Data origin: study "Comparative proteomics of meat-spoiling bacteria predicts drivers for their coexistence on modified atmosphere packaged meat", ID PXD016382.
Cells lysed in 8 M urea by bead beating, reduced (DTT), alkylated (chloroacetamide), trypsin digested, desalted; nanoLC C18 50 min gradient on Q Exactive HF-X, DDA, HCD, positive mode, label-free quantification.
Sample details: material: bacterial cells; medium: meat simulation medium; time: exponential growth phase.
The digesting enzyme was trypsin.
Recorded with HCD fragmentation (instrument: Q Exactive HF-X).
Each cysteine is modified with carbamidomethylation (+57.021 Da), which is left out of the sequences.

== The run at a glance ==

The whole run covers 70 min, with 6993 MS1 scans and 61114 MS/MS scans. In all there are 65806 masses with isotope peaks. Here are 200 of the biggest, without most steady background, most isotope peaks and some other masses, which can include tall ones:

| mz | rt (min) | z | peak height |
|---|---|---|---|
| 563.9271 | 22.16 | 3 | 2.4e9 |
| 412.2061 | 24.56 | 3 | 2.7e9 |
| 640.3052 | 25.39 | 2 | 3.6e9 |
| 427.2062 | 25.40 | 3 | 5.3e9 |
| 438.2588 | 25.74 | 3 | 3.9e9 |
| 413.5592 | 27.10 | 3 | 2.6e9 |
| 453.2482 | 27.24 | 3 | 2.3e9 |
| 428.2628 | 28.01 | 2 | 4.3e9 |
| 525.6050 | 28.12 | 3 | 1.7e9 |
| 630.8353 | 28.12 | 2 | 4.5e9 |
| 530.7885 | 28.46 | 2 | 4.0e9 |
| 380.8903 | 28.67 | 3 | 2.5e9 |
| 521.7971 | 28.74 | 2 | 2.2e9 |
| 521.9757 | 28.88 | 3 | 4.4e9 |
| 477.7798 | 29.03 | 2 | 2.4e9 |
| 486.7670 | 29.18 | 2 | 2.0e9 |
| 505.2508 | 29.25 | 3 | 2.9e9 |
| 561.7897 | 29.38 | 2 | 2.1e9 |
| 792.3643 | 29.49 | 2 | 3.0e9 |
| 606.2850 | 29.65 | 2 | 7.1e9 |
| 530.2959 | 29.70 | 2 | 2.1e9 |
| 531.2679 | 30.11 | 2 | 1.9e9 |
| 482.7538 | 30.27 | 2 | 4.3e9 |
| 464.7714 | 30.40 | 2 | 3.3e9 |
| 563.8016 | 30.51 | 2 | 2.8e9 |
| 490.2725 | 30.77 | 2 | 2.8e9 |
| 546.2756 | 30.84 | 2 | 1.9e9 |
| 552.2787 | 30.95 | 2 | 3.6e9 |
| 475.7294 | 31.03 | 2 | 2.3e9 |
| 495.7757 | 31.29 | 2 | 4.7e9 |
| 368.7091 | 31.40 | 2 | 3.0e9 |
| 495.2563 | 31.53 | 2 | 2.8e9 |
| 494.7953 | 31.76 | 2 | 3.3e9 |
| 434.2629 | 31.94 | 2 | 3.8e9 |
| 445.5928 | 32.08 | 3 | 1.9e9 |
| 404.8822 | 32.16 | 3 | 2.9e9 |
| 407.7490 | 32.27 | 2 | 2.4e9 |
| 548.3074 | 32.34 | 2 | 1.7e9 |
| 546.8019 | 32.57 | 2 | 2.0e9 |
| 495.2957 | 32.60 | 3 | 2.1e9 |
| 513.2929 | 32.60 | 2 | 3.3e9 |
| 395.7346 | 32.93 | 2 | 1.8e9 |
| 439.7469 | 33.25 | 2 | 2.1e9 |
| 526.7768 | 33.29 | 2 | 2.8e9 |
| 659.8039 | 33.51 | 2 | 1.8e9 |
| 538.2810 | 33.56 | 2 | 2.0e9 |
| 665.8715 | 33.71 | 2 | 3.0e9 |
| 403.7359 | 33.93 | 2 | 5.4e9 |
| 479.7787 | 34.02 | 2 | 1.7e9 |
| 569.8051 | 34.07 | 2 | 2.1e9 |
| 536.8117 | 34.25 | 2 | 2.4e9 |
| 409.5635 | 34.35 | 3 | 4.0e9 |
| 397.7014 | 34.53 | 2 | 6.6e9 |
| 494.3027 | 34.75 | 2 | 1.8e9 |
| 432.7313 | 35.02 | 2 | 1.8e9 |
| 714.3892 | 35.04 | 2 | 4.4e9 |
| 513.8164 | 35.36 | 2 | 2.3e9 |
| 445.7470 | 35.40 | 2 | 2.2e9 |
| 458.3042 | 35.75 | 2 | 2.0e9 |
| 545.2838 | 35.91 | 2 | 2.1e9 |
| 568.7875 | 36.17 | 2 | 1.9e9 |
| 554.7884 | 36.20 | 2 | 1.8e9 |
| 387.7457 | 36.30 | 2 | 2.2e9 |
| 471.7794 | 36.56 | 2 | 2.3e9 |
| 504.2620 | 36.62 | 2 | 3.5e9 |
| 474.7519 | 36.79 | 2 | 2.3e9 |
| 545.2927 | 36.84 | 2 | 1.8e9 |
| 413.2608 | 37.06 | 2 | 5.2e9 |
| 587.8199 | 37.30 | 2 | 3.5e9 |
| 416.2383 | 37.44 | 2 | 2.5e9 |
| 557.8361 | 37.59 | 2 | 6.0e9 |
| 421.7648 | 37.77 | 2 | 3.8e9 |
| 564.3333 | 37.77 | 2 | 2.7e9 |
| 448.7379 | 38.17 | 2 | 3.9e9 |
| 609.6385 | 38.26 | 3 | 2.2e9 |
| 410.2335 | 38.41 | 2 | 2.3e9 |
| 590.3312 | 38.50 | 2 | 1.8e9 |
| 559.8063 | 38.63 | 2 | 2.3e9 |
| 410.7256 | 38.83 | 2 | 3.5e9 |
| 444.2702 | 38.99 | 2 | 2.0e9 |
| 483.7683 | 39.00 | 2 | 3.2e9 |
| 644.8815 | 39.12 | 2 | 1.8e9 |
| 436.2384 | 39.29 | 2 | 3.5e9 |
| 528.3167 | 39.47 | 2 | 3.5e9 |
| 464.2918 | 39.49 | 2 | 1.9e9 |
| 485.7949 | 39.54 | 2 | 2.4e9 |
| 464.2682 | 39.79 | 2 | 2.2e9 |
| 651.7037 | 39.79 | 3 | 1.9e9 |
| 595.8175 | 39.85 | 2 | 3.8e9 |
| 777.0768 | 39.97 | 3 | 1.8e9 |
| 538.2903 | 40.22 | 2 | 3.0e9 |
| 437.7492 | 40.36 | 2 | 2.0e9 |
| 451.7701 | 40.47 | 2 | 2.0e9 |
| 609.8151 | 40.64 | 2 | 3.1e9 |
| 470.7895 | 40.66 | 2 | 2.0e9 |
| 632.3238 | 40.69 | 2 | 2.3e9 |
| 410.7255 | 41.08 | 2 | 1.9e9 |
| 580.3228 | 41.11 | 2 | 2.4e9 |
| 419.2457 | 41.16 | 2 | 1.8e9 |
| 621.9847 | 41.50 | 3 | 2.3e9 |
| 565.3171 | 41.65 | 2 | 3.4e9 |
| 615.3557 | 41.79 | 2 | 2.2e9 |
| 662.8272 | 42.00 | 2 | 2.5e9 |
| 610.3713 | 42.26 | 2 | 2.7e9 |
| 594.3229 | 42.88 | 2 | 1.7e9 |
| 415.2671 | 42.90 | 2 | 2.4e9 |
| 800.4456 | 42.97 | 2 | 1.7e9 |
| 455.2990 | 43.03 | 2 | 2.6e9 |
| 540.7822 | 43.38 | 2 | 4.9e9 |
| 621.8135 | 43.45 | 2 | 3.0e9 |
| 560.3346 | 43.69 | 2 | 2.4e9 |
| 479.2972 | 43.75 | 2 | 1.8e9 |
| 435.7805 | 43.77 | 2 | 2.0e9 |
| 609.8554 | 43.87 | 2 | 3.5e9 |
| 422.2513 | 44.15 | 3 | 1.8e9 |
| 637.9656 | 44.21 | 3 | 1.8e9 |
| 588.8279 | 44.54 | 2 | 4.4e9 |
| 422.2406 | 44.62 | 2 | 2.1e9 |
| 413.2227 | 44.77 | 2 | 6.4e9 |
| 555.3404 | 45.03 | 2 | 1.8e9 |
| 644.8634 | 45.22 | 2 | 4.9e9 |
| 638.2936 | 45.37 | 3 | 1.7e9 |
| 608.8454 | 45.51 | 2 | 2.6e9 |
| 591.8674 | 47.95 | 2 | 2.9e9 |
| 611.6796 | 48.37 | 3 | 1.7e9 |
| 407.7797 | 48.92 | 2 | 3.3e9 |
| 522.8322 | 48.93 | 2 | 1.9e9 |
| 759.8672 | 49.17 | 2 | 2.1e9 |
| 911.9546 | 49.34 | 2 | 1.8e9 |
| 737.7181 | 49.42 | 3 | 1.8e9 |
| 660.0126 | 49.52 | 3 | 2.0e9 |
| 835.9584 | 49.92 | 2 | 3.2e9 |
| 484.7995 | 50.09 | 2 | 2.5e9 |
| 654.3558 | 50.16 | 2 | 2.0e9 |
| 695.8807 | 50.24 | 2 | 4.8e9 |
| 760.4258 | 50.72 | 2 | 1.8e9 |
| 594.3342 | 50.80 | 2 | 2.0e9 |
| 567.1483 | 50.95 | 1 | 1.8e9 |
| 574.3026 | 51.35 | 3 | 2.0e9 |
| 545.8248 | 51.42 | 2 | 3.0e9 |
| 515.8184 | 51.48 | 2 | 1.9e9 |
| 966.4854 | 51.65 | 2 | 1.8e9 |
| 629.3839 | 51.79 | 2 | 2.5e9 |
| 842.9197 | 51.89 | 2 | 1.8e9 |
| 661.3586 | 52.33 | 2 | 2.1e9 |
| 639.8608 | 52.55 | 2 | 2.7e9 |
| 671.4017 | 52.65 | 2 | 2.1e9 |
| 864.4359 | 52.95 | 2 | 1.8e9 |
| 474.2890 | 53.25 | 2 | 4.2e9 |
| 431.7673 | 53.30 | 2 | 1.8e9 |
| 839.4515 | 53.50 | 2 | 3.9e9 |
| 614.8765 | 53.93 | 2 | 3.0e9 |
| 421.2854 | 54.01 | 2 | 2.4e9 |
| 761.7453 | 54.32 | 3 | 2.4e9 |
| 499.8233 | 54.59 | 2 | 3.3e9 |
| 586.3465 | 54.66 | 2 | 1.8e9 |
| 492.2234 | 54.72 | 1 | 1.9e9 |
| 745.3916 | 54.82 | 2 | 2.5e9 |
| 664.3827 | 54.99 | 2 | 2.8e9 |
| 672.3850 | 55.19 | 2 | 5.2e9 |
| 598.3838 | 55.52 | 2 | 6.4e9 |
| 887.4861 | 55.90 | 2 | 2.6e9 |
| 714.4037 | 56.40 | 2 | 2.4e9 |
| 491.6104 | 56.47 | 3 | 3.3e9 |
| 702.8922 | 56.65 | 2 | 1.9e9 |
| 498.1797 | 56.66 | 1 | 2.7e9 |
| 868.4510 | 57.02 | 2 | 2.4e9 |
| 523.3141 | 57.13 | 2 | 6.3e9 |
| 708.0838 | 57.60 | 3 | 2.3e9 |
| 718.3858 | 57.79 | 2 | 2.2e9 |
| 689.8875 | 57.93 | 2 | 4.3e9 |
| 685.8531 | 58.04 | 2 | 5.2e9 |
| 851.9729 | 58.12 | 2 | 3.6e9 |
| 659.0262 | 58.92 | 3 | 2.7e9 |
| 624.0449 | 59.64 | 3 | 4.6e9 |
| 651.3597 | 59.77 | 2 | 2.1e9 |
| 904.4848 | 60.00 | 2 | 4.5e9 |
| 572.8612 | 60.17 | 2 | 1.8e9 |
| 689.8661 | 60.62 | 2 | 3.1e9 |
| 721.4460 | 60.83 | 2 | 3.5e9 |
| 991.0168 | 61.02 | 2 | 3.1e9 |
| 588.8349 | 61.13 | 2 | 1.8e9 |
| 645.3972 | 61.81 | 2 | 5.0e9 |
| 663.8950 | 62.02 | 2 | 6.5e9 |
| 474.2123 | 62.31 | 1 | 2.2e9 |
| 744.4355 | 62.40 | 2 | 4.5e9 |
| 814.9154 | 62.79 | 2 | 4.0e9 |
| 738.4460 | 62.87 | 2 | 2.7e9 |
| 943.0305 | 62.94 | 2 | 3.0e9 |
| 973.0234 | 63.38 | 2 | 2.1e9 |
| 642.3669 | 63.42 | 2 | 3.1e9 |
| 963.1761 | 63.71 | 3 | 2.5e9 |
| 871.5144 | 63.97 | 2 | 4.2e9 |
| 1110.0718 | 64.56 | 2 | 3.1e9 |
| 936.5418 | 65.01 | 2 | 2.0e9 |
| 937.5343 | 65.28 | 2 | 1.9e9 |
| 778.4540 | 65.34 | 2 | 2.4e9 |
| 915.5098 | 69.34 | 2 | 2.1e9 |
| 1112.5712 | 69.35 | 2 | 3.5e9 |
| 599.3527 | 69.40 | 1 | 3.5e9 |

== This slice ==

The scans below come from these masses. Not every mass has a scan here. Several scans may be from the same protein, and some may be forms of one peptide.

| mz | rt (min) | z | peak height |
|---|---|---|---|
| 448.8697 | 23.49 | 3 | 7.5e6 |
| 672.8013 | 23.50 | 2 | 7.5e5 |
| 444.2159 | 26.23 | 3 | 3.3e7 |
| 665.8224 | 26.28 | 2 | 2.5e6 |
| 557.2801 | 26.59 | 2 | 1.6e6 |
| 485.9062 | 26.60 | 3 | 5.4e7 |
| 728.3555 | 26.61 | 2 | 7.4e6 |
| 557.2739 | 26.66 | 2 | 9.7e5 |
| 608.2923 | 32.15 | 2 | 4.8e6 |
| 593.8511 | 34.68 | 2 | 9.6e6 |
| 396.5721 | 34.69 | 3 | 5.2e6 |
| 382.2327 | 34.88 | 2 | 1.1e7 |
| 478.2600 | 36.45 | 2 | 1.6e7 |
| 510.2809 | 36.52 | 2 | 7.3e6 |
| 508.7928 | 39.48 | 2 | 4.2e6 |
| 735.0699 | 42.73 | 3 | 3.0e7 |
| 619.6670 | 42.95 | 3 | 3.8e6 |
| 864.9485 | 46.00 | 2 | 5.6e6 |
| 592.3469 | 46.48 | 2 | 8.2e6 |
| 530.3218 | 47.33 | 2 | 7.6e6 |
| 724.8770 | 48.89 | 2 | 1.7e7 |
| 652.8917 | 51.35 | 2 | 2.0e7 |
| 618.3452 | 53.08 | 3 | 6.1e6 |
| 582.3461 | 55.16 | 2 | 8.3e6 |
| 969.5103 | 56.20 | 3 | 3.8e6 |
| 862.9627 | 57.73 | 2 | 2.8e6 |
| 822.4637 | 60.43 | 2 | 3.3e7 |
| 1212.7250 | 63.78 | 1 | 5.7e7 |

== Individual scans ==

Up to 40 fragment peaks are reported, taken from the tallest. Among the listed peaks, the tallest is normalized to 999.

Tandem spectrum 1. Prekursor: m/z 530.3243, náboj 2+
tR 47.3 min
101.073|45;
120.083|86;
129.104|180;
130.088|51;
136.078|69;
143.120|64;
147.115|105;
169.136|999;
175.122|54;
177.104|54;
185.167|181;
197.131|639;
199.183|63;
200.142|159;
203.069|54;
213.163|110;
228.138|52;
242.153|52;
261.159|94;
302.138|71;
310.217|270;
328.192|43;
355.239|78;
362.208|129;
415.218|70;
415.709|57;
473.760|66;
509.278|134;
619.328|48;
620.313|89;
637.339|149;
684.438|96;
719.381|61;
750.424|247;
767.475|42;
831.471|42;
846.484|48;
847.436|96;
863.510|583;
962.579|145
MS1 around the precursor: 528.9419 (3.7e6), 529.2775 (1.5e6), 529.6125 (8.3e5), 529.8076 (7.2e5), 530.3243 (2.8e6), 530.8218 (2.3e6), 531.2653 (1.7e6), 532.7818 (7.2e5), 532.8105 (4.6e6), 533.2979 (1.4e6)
Putative peptide: PVLIQFTNK
Reliability: firm, 99%
Fragment matches: 169.136 a_2, 197.131 b_2, 863.510 y_7, 310.217 b_3, 750.424 y_6, 185.167 int VL-CO, 129.104 y_1-H2O, 637.339 y_5, 962.579 y_8, 509.278 y_4, 362.208 y_3, 213.163 int VL, 147.115 y_1, 261.159 y_2, 620.313 y_5-NH3, 120.083 imm(F), 355.239 int LIQ, 242.153 int IQ, 130.088 y_1-NH3, 846.484 y_7-NH3, 619.328 y_5-H2O, 101.073 imm(Q)

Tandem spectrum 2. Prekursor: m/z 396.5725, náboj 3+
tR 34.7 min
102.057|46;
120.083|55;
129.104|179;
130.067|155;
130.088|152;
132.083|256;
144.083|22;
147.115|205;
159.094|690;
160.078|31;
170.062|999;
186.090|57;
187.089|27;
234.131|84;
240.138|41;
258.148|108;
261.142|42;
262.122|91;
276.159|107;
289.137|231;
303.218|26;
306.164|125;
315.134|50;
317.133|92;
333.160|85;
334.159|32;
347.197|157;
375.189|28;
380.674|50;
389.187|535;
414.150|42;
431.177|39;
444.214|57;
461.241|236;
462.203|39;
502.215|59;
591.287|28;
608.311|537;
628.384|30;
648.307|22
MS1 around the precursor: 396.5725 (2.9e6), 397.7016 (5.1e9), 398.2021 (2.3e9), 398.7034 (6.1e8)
Putative peptide: none found

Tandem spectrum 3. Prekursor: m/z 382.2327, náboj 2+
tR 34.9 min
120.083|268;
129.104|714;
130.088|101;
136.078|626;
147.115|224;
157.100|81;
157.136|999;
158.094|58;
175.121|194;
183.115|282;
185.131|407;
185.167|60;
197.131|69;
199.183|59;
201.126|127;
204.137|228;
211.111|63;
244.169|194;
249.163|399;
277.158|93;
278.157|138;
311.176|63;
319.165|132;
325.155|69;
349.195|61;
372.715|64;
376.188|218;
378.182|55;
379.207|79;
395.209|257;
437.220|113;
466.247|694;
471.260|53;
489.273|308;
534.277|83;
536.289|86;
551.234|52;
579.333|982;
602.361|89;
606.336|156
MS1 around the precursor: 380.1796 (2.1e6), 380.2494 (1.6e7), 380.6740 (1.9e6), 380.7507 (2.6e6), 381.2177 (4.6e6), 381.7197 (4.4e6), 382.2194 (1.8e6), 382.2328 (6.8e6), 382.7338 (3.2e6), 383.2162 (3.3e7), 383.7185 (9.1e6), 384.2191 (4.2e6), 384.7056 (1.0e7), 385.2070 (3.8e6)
Putative peptide: AIIAGYR
Reliability: good, 95%
Fragment matches: 157.136 a_2, 579.333 y_5, 466.247 y_4, 136.078 imm(Y), 185.131 b_2, 395.209 y_3, 175.121 y_1, 158.094 y_1-NH3, 378.182 y_3-NH3

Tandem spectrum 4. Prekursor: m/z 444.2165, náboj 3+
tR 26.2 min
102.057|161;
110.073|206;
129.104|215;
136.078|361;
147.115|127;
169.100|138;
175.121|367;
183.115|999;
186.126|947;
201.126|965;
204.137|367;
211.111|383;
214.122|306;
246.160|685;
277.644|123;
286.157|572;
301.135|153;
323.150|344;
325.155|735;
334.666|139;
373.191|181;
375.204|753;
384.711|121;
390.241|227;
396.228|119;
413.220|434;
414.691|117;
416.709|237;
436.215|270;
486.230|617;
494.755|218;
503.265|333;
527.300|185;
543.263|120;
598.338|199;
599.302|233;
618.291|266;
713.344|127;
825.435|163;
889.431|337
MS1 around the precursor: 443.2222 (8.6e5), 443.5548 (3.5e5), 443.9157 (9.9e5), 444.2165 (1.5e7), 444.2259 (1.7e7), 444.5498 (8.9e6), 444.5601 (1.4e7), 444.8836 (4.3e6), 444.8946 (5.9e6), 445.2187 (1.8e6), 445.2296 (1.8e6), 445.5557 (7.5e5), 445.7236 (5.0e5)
Putative peptide: ANHYLNDQEAR
Reliability: firm, 99%
Fragment matches: 375.204 y_3, 246.160 y_2, 175.121 y_1, 136.078 imm(Y), 323.150 b_3, 503.265 y_4, 618.291 y_5, 599.302 b_5, 110.073 imm(H), 102.057 imm(E), 301.135 y_5-NH3^2, 713.344 b_6, 414.691 b_7^2
Probably mixed in: EVNVGSM[Oxidation]AHSVGK, 3+, precursor 444.23. Ions: 147.115 y_1, 204.137 y_2, 390.241 y_4, 527.300 y_5, 598.338 y_6, 889.431 y_9

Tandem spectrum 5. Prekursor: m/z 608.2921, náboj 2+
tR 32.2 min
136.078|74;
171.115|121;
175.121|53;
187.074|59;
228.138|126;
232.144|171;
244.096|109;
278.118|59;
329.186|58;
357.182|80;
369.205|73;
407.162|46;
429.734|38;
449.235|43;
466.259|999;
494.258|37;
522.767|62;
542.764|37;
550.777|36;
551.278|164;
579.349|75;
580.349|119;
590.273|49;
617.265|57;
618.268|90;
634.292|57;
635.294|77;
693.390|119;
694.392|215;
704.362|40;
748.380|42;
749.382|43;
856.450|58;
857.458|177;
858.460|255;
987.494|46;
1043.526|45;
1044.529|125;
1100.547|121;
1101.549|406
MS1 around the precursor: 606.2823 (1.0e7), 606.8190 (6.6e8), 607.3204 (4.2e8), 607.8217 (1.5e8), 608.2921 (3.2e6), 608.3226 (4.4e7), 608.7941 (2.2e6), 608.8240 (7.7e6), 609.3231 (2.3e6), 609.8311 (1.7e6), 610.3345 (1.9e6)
Putative peptide: unassigned

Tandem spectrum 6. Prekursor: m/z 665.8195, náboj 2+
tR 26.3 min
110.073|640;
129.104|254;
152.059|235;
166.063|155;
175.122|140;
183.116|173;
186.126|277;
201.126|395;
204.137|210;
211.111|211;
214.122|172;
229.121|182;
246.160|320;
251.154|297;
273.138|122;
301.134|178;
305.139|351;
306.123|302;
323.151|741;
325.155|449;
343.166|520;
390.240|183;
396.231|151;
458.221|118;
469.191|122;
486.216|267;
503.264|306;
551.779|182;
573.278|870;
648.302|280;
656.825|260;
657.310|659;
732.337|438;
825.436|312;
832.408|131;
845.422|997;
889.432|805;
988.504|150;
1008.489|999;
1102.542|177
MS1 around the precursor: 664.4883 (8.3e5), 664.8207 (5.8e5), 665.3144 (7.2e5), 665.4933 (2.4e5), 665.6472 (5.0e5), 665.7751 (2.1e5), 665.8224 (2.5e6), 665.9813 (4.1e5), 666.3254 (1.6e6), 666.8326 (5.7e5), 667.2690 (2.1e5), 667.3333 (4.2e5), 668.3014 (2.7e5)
Same neutral mass as scan 4, in a different charge state and at about the same time. The peaks in common include scan 4's b_3, y_1, y_2 and y_4.
Putative peptide: ANHYLNDQEAR
Reliability: firm, 99%
Fragment matches: 1008.489 y_8, 845.422 y_7, 573.278 y_9^2, 323.151 b_3, 657.310 precursor-NH3^2, 110.073 imm(H), 732.337 y_6, 305.139 b_3-H2O, 246.160 y_2, 503.264 y_4, 306.123 b_3-NH3, 486.216 b_4, 301.134 y_5-NH3^2, 175.122 y_1, 469.191 b_4-NH3, 458.221 a_4
Probably mixed in: EVNVGSM[Oxidation]AHSVGK, 2+, precursor 665.84. Ions: 204.137 y_2, 229.121 b_2, 343.166 b_3, 390.240 y_4, 832.408 y_8, 889.432 y_9, 988.504 y_10, 1102.542 y_11

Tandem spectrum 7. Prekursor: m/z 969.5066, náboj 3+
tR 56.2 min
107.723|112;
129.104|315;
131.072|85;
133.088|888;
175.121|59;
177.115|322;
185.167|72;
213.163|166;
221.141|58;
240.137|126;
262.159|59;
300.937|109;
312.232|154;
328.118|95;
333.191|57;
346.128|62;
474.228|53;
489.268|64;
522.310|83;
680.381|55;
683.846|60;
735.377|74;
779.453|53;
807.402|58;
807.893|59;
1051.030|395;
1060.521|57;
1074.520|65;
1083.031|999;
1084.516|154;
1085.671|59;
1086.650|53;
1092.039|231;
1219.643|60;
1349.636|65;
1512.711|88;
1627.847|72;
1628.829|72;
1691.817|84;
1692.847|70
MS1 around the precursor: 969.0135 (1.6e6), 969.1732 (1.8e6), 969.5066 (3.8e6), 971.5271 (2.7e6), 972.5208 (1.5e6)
Putative peptide: no confident match

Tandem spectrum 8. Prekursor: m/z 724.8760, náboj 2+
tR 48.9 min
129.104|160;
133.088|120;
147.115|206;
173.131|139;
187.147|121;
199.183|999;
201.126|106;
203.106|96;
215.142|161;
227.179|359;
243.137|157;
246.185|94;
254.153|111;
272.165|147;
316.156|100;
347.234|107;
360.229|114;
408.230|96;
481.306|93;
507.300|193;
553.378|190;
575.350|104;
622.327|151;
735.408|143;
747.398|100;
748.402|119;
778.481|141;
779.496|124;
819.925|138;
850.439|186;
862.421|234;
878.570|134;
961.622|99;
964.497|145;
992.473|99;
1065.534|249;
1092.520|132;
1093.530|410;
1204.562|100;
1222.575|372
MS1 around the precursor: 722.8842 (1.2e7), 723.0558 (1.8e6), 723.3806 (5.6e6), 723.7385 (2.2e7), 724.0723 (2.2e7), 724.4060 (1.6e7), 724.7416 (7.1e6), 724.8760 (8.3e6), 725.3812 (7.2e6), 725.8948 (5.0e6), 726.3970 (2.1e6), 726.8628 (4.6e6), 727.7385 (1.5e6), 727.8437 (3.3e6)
Putative peptide: LIENEDLDFNVK
Reliability: firm, 99%
Fragment matches: 199.183 a_2, 1093.530 y_9, 1222.575 y_10, 227.179 b_2, 147.115 y_1, 507.300 y_4, 850.439 y_7, 215.142 int IE-CO, 129.104 y_1-H2O, 243.137 int IE, 622.327 y_5, 735.408 y_6, 360.229 y_3, 1204.562 y_10-H2O, 246.185 y_2

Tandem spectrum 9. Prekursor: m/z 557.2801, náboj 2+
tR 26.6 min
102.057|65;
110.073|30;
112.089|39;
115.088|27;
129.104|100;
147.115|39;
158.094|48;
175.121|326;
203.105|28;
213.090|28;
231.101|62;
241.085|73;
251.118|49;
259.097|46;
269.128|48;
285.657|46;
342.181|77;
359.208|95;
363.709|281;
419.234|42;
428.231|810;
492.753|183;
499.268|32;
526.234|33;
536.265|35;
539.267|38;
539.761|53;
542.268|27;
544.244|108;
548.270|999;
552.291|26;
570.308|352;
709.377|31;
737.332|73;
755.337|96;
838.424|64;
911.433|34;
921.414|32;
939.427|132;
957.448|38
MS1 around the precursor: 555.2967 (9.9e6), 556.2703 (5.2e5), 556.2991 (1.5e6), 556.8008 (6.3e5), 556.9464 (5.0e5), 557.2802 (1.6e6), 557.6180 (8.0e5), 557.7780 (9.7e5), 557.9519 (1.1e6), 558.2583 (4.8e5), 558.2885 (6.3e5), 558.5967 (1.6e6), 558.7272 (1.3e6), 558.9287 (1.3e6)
Putative peptide: EEERPNPSR
Reliability: good, 90%
Fragment matches: 548.270 precursor-H2O^2, 428.231 y_7^2, 570.308 y_5, 175.121 y_1, 363.709 y_6^2, 492.753 y_8^2, 939.427 b_8, 544.244 b_4, 755.337 b_6, 359.208 y_3, 342.181 y_3-NH3, 241.085 b_2-H2O, 737.332 b_6-H2O, 102.057 a_1, 838.424 y_7-NH3, 231.101 a_2, 158.094 y_1-NH3, 285.657 y_5^2, 259.097 b_2, 112.089 imm(R-NH3), 911.433 a_8, 526.234 b_4-H2O, 921.414 b_8-H2O, 709.377 y_6-NH3, 552.291 y_5-H2O

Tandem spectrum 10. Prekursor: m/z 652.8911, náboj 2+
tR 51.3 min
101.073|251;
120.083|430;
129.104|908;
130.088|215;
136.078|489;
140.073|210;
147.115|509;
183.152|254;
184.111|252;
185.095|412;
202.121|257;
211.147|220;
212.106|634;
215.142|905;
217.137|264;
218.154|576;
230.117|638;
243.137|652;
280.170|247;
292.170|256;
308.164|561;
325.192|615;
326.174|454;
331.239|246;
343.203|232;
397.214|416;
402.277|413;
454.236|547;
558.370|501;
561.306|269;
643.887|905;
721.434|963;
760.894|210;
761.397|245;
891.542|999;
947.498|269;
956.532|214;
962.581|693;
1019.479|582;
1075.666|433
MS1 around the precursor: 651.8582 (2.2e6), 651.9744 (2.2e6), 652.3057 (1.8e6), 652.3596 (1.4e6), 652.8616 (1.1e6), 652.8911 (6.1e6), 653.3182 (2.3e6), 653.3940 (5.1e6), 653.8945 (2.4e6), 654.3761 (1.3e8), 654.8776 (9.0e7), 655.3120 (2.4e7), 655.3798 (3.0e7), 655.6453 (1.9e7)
Putative peptide: QTLAGIYGVAIAK
Reliability: firm, 99%
Fragment matches: 891.542 y_9, 721.434 y_7, 129.104 y_1-H2O, 643.887 precursor-H2O^2, 215.142 int TL, 962.581 y_10, 230.117 b_2, 212.106 b_2-H2O, 325.192 b_3-H2O, 218.154 y_2, 454.236 b_5-NH3, 147.115 y_1, 558.370 y_6, 136.078 imm(Y), 326.174 b_3-NH3, 1075.666 y_11, 397.214 b_4-NH3, 402.277 y_4, 202.121 a_2, 101.073 a_1, 331.239 y_3, 343.203 b_3, 130.088 y_1-NH3, 956.532 b_10-H2O

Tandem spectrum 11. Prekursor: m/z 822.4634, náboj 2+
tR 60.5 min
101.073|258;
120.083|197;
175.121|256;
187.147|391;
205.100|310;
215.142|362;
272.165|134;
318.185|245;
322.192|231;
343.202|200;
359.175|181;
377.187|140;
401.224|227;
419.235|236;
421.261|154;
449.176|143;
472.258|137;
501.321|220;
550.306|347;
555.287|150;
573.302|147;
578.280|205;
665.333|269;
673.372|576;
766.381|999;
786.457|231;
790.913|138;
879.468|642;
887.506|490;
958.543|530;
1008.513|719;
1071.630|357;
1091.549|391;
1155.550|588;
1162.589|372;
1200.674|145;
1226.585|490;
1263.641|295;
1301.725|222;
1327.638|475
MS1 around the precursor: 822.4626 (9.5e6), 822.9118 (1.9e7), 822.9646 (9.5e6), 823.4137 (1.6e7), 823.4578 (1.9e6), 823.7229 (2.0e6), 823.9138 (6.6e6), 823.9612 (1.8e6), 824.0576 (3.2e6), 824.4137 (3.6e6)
Putative peptide: TLQTELATIGDIVNR
Reliability: fair, 80%
Other candidates: TIQTELATIGDIVNR, speculative, 15%
Leucine and isoleucine cannot be told apart here.
Fragment matches for the leading candidate: 673.372 y_6, 958.543 y_9, 887.506 y_8, 187.147 a_2, 215.142 b_2, 1071.630 y_10, 101.073 imm(Q), 175.121 y_1, 786.457 y_7, 1301.725 y_12, 501.321 y_4, 343.202 b_3, 555.287 b_5-H2O, 1200.674 y_11, 272.165 int TIG
Probably mixed in: FGITAM[Oxidation]EITDEVFR, 2+, precursor 822.91. Ions: 205.100 b_2, 318.185 b_3, 322.192 y_2, 419.235 b_4, 421.261 y_3, 550.306 y_4, 665.333 y_5, 766.381 y_6, 879.468 y_7, 1008.513 y_8, 1155.550 y_9, 1226.585 y_10, 1327.638 y_11

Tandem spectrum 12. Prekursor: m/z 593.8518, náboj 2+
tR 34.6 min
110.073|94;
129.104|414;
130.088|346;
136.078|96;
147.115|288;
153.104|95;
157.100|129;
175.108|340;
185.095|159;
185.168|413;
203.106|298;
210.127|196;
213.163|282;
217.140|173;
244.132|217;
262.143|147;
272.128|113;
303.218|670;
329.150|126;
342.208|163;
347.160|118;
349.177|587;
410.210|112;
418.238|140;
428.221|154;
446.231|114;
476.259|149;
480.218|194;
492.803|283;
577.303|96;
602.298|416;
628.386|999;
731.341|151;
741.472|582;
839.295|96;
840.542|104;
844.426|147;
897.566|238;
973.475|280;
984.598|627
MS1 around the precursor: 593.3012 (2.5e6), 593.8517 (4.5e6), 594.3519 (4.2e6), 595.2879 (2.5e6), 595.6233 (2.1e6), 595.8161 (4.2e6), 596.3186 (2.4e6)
Putative peptide: TTSGVLPLDKR
Reliability: firm, 99%
Fragment matches: 628.386 y_5, 303.218 y_2, 984.598 y_9, 741.472 y_6, 129.104 int GV-CO, 175.108 a_2, 203.106 b_2, 492.803 y_9^2, 897.566 y_8, 244.132 int DK, 185.095 b_2-H2O, 428.221 b_5-H2O, 262.143 a_3, 418.238 a_5, 157.100 int GV, 329.150 b_4-H2O, 347.160 b_4, 446.231 b_5, 272.128 b_3-H2O, 840.542 y_7
Probably mixed in: IVEIEPSENR, 2+, precursor 593.32. Ions: 213.163 b_2, 342.208 b_3, 602.298 y_5, 731.341 y_6, 844.426 y_7, 973.475 y_8

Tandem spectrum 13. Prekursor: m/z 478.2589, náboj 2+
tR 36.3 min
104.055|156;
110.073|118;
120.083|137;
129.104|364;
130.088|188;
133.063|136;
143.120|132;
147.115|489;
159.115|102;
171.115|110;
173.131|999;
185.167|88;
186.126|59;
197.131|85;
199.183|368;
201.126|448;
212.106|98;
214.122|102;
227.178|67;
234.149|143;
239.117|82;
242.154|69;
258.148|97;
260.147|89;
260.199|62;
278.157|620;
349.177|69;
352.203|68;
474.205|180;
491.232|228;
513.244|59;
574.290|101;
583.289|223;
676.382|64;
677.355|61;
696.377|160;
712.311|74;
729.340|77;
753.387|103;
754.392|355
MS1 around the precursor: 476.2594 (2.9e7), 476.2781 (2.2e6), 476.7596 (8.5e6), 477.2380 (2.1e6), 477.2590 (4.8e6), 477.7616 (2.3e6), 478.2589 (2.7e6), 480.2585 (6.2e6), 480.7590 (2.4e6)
Putative peptide: no peptide assigned

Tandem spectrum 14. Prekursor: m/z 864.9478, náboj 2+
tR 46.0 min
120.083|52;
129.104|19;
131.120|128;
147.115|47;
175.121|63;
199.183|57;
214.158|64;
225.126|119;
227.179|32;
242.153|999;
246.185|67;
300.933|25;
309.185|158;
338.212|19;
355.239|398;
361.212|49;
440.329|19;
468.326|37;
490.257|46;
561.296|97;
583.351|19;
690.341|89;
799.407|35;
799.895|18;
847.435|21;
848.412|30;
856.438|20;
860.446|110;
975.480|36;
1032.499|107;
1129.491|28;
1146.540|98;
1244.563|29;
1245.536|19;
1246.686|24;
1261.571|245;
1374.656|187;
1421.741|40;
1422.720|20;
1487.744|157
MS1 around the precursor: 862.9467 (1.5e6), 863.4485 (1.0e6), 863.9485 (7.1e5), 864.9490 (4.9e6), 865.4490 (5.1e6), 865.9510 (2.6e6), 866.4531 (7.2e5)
Putative peptide: IQIIDNGDGIEAEDVK
Reliability: firm, 99%
Fragment matches: 242.153 b_2, 355.239 b_3, 1261.571 y_12, 1374.656 y_13, 1487.744 y_14, 225.126 b_2-NH3, 860.446 y_8, 1032.499 y_10, 1146.540 y_11, 561.296 y_5, 690.341 y_6, 246.185 y_2, 214.158 a_2, 199.183 int II-CO, 361.212 y_3, 147.115 y_1, 490.257 y_4, 468.326 b_4, 975.480 y_9, 799.407 y_15-H2O^2, 227.179 int II, 856.438 precursor-NH3^2, 583.351 b_5, 129.104 y_1-H2O, 338.212 b_3-NH3, 440.329 a_4, 799.895 y_15-NH3^2

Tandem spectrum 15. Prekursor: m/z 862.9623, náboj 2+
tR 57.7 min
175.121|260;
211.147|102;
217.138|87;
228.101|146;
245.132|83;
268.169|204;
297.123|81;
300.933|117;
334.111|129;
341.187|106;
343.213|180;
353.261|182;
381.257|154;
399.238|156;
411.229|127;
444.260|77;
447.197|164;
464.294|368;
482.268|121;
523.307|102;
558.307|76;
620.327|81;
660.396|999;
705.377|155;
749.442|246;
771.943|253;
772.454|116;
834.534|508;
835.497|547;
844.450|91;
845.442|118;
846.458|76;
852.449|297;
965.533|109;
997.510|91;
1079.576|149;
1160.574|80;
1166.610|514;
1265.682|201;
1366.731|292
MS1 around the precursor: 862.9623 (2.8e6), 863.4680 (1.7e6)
Putative peptide: GTSITVSNLFFNTPAR
Reliability: firm, 99%
Fragment matches: 1166.610 y_10, 852.449 y_7, 1366.731 y_12, 175.121 y_1, 1265.682 y_11, 343.213 y_3, 705.377 y_6, 1079.576 y_9, 228.101 b_3-H2O, 965.533 y_8, 341.187 b_4-H2O, 444.260 y_4, 558.307 y_5

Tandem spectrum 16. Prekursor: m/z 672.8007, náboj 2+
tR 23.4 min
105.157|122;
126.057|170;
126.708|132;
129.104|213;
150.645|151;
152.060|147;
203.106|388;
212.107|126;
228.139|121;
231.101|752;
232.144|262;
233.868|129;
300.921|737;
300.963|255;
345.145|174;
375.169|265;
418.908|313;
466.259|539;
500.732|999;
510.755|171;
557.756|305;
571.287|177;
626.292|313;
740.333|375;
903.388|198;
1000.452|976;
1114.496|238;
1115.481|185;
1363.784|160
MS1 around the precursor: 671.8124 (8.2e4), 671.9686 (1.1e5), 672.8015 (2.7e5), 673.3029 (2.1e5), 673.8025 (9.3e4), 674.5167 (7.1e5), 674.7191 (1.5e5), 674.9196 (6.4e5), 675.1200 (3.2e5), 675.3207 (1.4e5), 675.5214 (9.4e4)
Putative peptide: TENPYNCPHGR
Reliability: firm, 99%
Fragment matches: 500.732 y_8^2, 1000.452 y_8, 231.101 b_2, 466.259 y_4, 203.106 a_2, 740.333 y_6, 626.292 y_5, 557.756 y_9^2, 375.169 int NPY, 232.144 y_2, 1114.496 y_9, 345.145 b_3, 212.107 int NP

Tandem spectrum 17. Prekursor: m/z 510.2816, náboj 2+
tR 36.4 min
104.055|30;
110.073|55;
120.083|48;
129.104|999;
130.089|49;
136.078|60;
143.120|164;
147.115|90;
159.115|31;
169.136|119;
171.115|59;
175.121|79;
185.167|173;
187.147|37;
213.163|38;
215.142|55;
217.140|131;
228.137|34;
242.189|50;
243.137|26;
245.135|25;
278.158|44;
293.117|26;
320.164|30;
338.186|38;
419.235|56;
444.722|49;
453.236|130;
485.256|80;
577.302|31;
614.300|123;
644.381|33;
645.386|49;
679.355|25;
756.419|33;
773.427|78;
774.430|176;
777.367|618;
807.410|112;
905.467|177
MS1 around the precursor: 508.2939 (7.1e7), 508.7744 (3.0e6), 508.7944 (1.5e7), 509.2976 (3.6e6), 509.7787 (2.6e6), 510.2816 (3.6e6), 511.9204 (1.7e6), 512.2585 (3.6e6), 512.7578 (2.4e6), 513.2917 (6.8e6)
Putative peptide: IKYEYFR selected as M+1
Reliability: firm, 99%
Fragment matches: 777.367 y_5, 905.467 y_6, 453.236 y_6^2, 614.300 y_4, 485.256 y_3, 175.121 y_1, 136.078 imm(Y), 242.189 b_2, 444.722 y_6-NH3^2, 120.083 imm(F), 679.355 b_5-H2O

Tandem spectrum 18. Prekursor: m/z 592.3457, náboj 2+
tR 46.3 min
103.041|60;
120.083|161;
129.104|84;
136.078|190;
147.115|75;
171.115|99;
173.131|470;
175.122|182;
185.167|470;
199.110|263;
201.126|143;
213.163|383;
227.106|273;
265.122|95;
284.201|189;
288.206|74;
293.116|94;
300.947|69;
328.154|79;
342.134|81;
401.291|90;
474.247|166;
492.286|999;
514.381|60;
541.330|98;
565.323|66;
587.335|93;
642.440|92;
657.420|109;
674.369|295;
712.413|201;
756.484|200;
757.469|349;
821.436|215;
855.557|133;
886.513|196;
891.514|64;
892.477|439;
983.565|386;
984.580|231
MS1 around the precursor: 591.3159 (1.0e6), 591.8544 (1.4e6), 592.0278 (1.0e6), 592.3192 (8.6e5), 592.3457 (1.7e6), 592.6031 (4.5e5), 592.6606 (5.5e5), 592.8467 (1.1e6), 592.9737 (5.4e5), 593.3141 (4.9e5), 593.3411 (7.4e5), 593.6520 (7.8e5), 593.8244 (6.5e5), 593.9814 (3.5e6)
Putative peptide: SLPEDQIIIR
Reliability: firm, 99%
Fragment matches: 492.286 y_8^2, 173.131 a_2, 983.565 y_8, 757.469 y_6, 886.513 y_7, 175.122 y_1, 201.126 b_2, 642.440 y_5, 401.291 y_3, 342.134 int PED, 288.206 y_2, 514.381 y_4

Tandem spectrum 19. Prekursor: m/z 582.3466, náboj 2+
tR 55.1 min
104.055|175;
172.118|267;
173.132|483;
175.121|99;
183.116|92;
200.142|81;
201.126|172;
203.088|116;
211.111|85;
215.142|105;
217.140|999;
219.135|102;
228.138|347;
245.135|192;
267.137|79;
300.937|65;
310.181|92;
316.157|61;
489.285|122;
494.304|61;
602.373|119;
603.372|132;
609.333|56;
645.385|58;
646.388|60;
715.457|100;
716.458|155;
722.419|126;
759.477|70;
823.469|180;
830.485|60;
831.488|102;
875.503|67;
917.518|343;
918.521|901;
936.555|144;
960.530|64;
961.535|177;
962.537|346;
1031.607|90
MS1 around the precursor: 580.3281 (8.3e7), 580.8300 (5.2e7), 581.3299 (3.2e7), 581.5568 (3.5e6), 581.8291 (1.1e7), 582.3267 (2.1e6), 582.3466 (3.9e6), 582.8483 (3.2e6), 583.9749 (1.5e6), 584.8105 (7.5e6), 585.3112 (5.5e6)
Putative peptide: LNLTLDALYK
Reliability: firm, 99%
Fragment matches: 228.138 b_2, 823.469 y_7, 936.555 y_8, 722.419 y_6, 310.181 y_2, 211.111 b_2-NH3, 200.142 a_2, 494.304 y_4, 609.333 y_5

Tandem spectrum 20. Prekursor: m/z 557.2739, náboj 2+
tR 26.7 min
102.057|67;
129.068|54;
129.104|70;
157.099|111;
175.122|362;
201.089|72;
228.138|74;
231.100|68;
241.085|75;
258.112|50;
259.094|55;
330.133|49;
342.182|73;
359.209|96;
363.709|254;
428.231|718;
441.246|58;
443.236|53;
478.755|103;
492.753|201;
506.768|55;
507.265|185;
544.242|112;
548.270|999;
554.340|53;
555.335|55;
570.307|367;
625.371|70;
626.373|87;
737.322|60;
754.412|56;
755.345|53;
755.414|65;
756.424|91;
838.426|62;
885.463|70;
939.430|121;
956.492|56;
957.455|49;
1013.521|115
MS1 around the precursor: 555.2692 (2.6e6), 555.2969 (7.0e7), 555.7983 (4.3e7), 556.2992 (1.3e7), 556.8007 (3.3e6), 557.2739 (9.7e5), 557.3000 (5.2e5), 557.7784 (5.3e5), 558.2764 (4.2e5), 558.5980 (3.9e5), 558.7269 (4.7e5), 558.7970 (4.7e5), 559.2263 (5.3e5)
The same precursor as scan 9 and at about the same time. Recurring here: scan 9's b_6, b_8, y_1, y_3, y_5, y_6^2, y_7^2 and y_8^2.
Putative peptide: EEERPNPSR
Reliability: firm, 99%
Fragment matches: 548.270 precursor-H2O^2, 428.231 y_7^2, 570.307 y_5, 175.122 y_1, 363.709 y_6^2, 492.753 y_8^2, 939.430 b_8, 544.242 b_4, 359.209 y_3, 241.085 b_2-H2O, 342.182 y_3-NH3, 231.100 a_2, 102.057 a_1, 838.426 y_7-NH3, 259.094 b_2, 755.345 b_6

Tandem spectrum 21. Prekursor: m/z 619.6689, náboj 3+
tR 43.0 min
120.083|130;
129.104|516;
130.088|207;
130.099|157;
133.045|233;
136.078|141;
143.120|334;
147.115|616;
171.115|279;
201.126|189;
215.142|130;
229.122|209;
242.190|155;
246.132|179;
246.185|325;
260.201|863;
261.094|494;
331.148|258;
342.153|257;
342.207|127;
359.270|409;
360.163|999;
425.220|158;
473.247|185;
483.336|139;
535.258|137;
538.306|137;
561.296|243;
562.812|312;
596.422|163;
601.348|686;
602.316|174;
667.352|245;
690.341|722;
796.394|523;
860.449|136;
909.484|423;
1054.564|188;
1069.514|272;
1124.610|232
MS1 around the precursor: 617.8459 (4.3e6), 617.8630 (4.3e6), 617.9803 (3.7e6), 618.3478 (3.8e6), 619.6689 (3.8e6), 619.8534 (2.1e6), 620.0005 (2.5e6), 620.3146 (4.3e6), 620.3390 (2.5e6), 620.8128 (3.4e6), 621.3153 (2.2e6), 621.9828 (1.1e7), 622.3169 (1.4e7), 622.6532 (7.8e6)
Against scan 14, the neutral mass is about 128.10 Da heavier. The peaks in common include scan 14's y_1, y_2, y_5, y_6 and y_8. Shifted by that mass: that scan's b_3 to 483.336 (b_4 here), b_4 to 596.422 (b_5 here).
Putative peptide: KIQIIDNGDGIEAEDVK
Reliability: firm, 99%
Fragment matches: 690.341 y_6, 147.115 y_1, 129.104 y_1-H2O, 246.185 y_2, 561.296 y_5, 130.088 y_1-NH3, 1054.564 b_10, 596.422 b_5, 242.190 b_2, 483.336 b_4, 860.449 y_8, 342.207 int IID
Probably mixed in: VACLEEISYR, 2+, precursor 620.31. Ions: 171.115 b_2, 331.148 b_3, 425.220 y_3, 538.306 y_4, 667.352 y_5, 796.394 y_6, 909.484 y_7, 1069.514 y_8

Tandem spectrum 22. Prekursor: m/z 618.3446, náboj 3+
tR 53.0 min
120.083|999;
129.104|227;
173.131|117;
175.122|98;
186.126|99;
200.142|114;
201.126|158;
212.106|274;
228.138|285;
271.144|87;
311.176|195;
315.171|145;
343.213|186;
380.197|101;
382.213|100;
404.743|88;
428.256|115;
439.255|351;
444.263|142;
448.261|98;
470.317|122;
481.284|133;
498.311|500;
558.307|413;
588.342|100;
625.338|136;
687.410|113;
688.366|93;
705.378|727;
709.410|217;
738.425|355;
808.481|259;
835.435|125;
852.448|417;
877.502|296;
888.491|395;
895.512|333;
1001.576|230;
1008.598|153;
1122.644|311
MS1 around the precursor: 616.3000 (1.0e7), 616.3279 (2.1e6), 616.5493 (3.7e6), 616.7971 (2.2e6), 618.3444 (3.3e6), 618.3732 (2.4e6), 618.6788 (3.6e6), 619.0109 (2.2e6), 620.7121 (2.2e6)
Compared with scan 15, the neutral mass is about 128.10 Da heavier. Recurring here: that scan's y_1, y_3, y_4, y_5, y_6 and y_7.
Putative peptide: KGTSITVSNLFFNTPAR
Reliability: firm, 99%
Fragment matches: 120.083 imm(F), 705.378 y_6, 852.448 y_7, 558.307 y_5, 888.491 b_9, 228.138 int NL, 1001.576 b_10, 343.213 y_3, 201.126 int SI, 315.171 int SNL, 444.263 y_4, 173.131 int SI-CO, 200.142 int NL-CO, 687.410 b_7, 588.342 b_6, 186.126 b_2, 175.122 y_1, 271.144 y_5-NH3^2

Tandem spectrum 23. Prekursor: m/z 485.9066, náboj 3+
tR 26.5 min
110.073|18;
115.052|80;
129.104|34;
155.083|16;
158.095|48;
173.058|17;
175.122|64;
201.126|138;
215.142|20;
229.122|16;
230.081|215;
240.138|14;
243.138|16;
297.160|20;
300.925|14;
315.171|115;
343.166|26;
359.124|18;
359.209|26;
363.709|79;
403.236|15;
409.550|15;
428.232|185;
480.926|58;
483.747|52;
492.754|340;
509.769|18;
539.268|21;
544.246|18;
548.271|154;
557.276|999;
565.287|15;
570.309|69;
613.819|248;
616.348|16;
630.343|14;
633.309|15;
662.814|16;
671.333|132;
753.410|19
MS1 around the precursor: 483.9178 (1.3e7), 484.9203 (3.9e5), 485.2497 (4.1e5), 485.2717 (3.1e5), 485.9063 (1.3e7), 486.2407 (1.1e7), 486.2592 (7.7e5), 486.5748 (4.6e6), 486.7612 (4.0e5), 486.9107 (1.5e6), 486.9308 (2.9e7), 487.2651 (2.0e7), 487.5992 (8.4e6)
Compared with scan 9, the neutral mass is about 342.15 Da heavier. Shared peaks include scan 9's y_1, y_3, y_5, y_6^2, y_7^2 and y_8^2.
Putative peptide: GGDIEEERPNPSR
Reliability: firm, 99%
Fragment matches: 557.276 y_9^2, 492.754 y_8^2, 613.819 y_10^2, 230.081 b_3, 428.232 y_7^2, 548.271 y_9-H2O^2, 201.126 int DI-CO, 671.333 y_11^2, 315.171 a_4, 115.052 b_2, 363.709 y_6^2, 570.309 y_5, 175.122 y_1, 483.747 y_8-H2O^2, 158.095 y_1-NH3, 343.166 b_4, 359.209 y_3, 215.142 int IE-CO, 544.246 int EEER, 173.058 int GD, 662.814 y_11-NH3^2, 229.122 int DI, 243.138 int IE, 409.550 y_10^3

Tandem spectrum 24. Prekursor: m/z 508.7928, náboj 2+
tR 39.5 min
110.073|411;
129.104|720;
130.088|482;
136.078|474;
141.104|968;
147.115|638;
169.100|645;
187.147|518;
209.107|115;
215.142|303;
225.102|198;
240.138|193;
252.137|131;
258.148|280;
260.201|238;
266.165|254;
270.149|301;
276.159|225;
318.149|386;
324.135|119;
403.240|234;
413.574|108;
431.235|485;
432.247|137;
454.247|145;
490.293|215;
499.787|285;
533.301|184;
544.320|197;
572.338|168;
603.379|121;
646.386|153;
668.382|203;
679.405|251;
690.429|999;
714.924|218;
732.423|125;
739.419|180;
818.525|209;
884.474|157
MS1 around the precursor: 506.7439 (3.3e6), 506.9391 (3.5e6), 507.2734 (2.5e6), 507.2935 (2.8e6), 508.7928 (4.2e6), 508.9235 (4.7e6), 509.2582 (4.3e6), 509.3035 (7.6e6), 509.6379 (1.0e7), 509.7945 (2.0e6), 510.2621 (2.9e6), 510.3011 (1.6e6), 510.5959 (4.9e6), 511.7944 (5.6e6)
Putative peptide: QGVEITIEK
Reliability: firm, 99%
Fragment matches: 129.104 y_1-H2O, 147.115 y_1, 130.088 y_1-NH3, 499.787 precursor-H2O^2, 258.148 y_2-H2O, 276.159 y_2, 490.293 y_4, 732.423 y_6, 603.379 y_5

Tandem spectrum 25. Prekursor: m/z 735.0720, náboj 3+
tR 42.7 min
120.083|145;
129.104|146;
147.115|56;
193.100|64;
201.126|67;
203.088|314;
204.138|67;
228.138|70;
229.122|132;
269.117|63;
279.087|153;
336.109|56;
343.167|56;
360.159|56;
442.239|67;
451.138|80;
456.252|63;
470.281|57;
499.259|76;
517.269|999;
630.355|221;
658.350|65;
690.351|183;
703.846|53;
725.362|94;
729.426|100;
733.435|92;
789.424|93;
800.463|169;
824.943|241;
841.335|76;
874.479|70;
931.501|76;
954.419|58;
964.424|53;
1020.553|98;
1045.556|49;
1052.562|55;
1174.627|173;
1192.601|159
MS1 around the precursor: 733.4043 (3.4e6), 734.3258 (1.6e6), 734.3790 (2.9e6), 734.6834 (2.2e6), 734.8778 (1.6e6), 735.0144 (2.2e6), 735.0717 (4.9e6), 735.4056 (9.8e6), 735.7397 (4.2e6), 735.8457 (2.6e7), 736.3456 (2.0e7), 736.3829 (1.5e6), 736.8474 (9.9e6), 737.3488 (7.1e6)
Putative peptide: IDLNVASSTKPESQPVYQVK
Reliability: good, 90%
Fragment matches: 824.943 y_15^2, 1174.627 y_10, 129.104 y_1-H2O, 229.122 b_2, 789.424 y_14^2, 733.435 y_6, 931.501 y_17^2, 874.479 y_16^2, 442.239 int DLNV, 201.126 a_2, 456.252 b_4, 147.115 y_1, 343.167 int DLN, 1045.556 y_19^2
Probably mixed in: M[Oxidation]MGDGYAVIPTDGK, 2+, precursor 735.84. Ions: 204.138 y_2, 279.087 b_2, 336.109 b_3, 451.138 b_4, 517.269 y_5, 630.355 y_6, 729.426 y_7, 800.463 y_8, 841.335 b_8, 954.419 b_9, 1020.553 y_10, 1192.601 y_12

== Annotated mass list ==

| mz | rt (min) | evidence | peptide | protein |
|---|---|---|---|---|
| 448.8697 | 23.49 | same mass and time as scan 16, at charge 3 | TENPYNCPHGR | mutL |
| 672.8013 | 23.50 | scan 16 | TENPYNCPHGR | mutL |
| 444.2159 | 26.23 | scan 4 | ANHYLNDQEAR | mutL |
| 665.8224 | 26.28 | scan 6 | ANHYLNDQEAR | mutL |
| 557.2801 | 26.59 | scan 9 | EEERPNPSR | mutL |
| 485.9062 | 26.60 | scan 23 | GGDIEEERPNPSR | mutL |
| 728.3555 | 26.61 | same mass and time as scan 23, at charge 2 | GGDIEEERPNPSR | mutL |
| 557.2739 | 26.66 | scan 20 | EEERPNPSR | mutL |
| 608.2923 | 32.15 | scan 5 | unlabelled | - |
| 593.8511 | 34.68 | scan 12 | TTSGVLPLDKR | ispE |
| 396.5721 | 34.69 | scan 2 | unlabelled | - |
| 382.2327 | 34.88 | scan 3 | AIIAGYR | mutL |
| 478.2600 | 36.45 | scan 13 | unlabelled | - |
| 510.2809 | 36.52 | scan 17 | IKYEYFR selected as M+1 | mutL |
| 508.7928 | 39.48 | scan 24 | QGVEITIEK | ispE |
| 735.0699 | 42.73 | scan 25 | IDLNVASSTKPESQPVYQVK | mutL |
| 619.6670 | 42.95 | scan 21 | KIQIIDNGDGIEAEDVK | mutL |
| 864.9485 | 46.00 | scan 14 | IQIIDNGDGIEAEDVK | mutL |
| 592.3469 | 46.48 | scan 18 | SLPEDQIIIR | ispE |
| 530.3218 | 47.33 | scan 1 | PVLIQFTNK | mutL |
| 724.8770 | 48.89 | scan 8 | LIENEDLDFNVK | mutL |
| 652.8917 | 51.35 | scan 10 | QTLAGIYGVAIAK | mutL |
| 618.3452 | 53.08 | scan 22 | KGTSITVSNLFFNTPAR | mutL |
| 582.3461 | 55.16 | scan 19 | LNLTLDALYK | ispE |
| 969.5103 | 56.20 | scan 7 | unlabelled | - |
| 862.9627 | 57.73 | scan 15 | GTSITVSNLFFNTPAR | mutL |
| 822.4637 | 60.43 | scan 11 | TLQTELATIGDIVNR (I or L uncertain) | mutL |
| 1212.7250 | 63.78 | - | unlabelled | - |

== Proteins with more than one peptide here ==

- Scans 1, 3, 4, 6, 8, 9, 10, 11, 14, 15, 16, 17, 20, 21, 22, 23 and 25: 15 peptides of DNA mismatch repair protein MutL (mutL, A0A7Z8CXD0). These scans cover residues 54-70, 127-156, 162-176, 206-218, 222-233, 266-272, 356-375, 501-507, 610-620 and 629-648 of its 661 residues.
- Scans 12, 18, 19 and 24: 4 peptides of 4-diphosphocytidyl-2-C-methyl-D-erythritol kinase (ispE, A0A2R8A3J9). These scans cover residues 11-20, 45-65 and 83-91 of its 283 residues.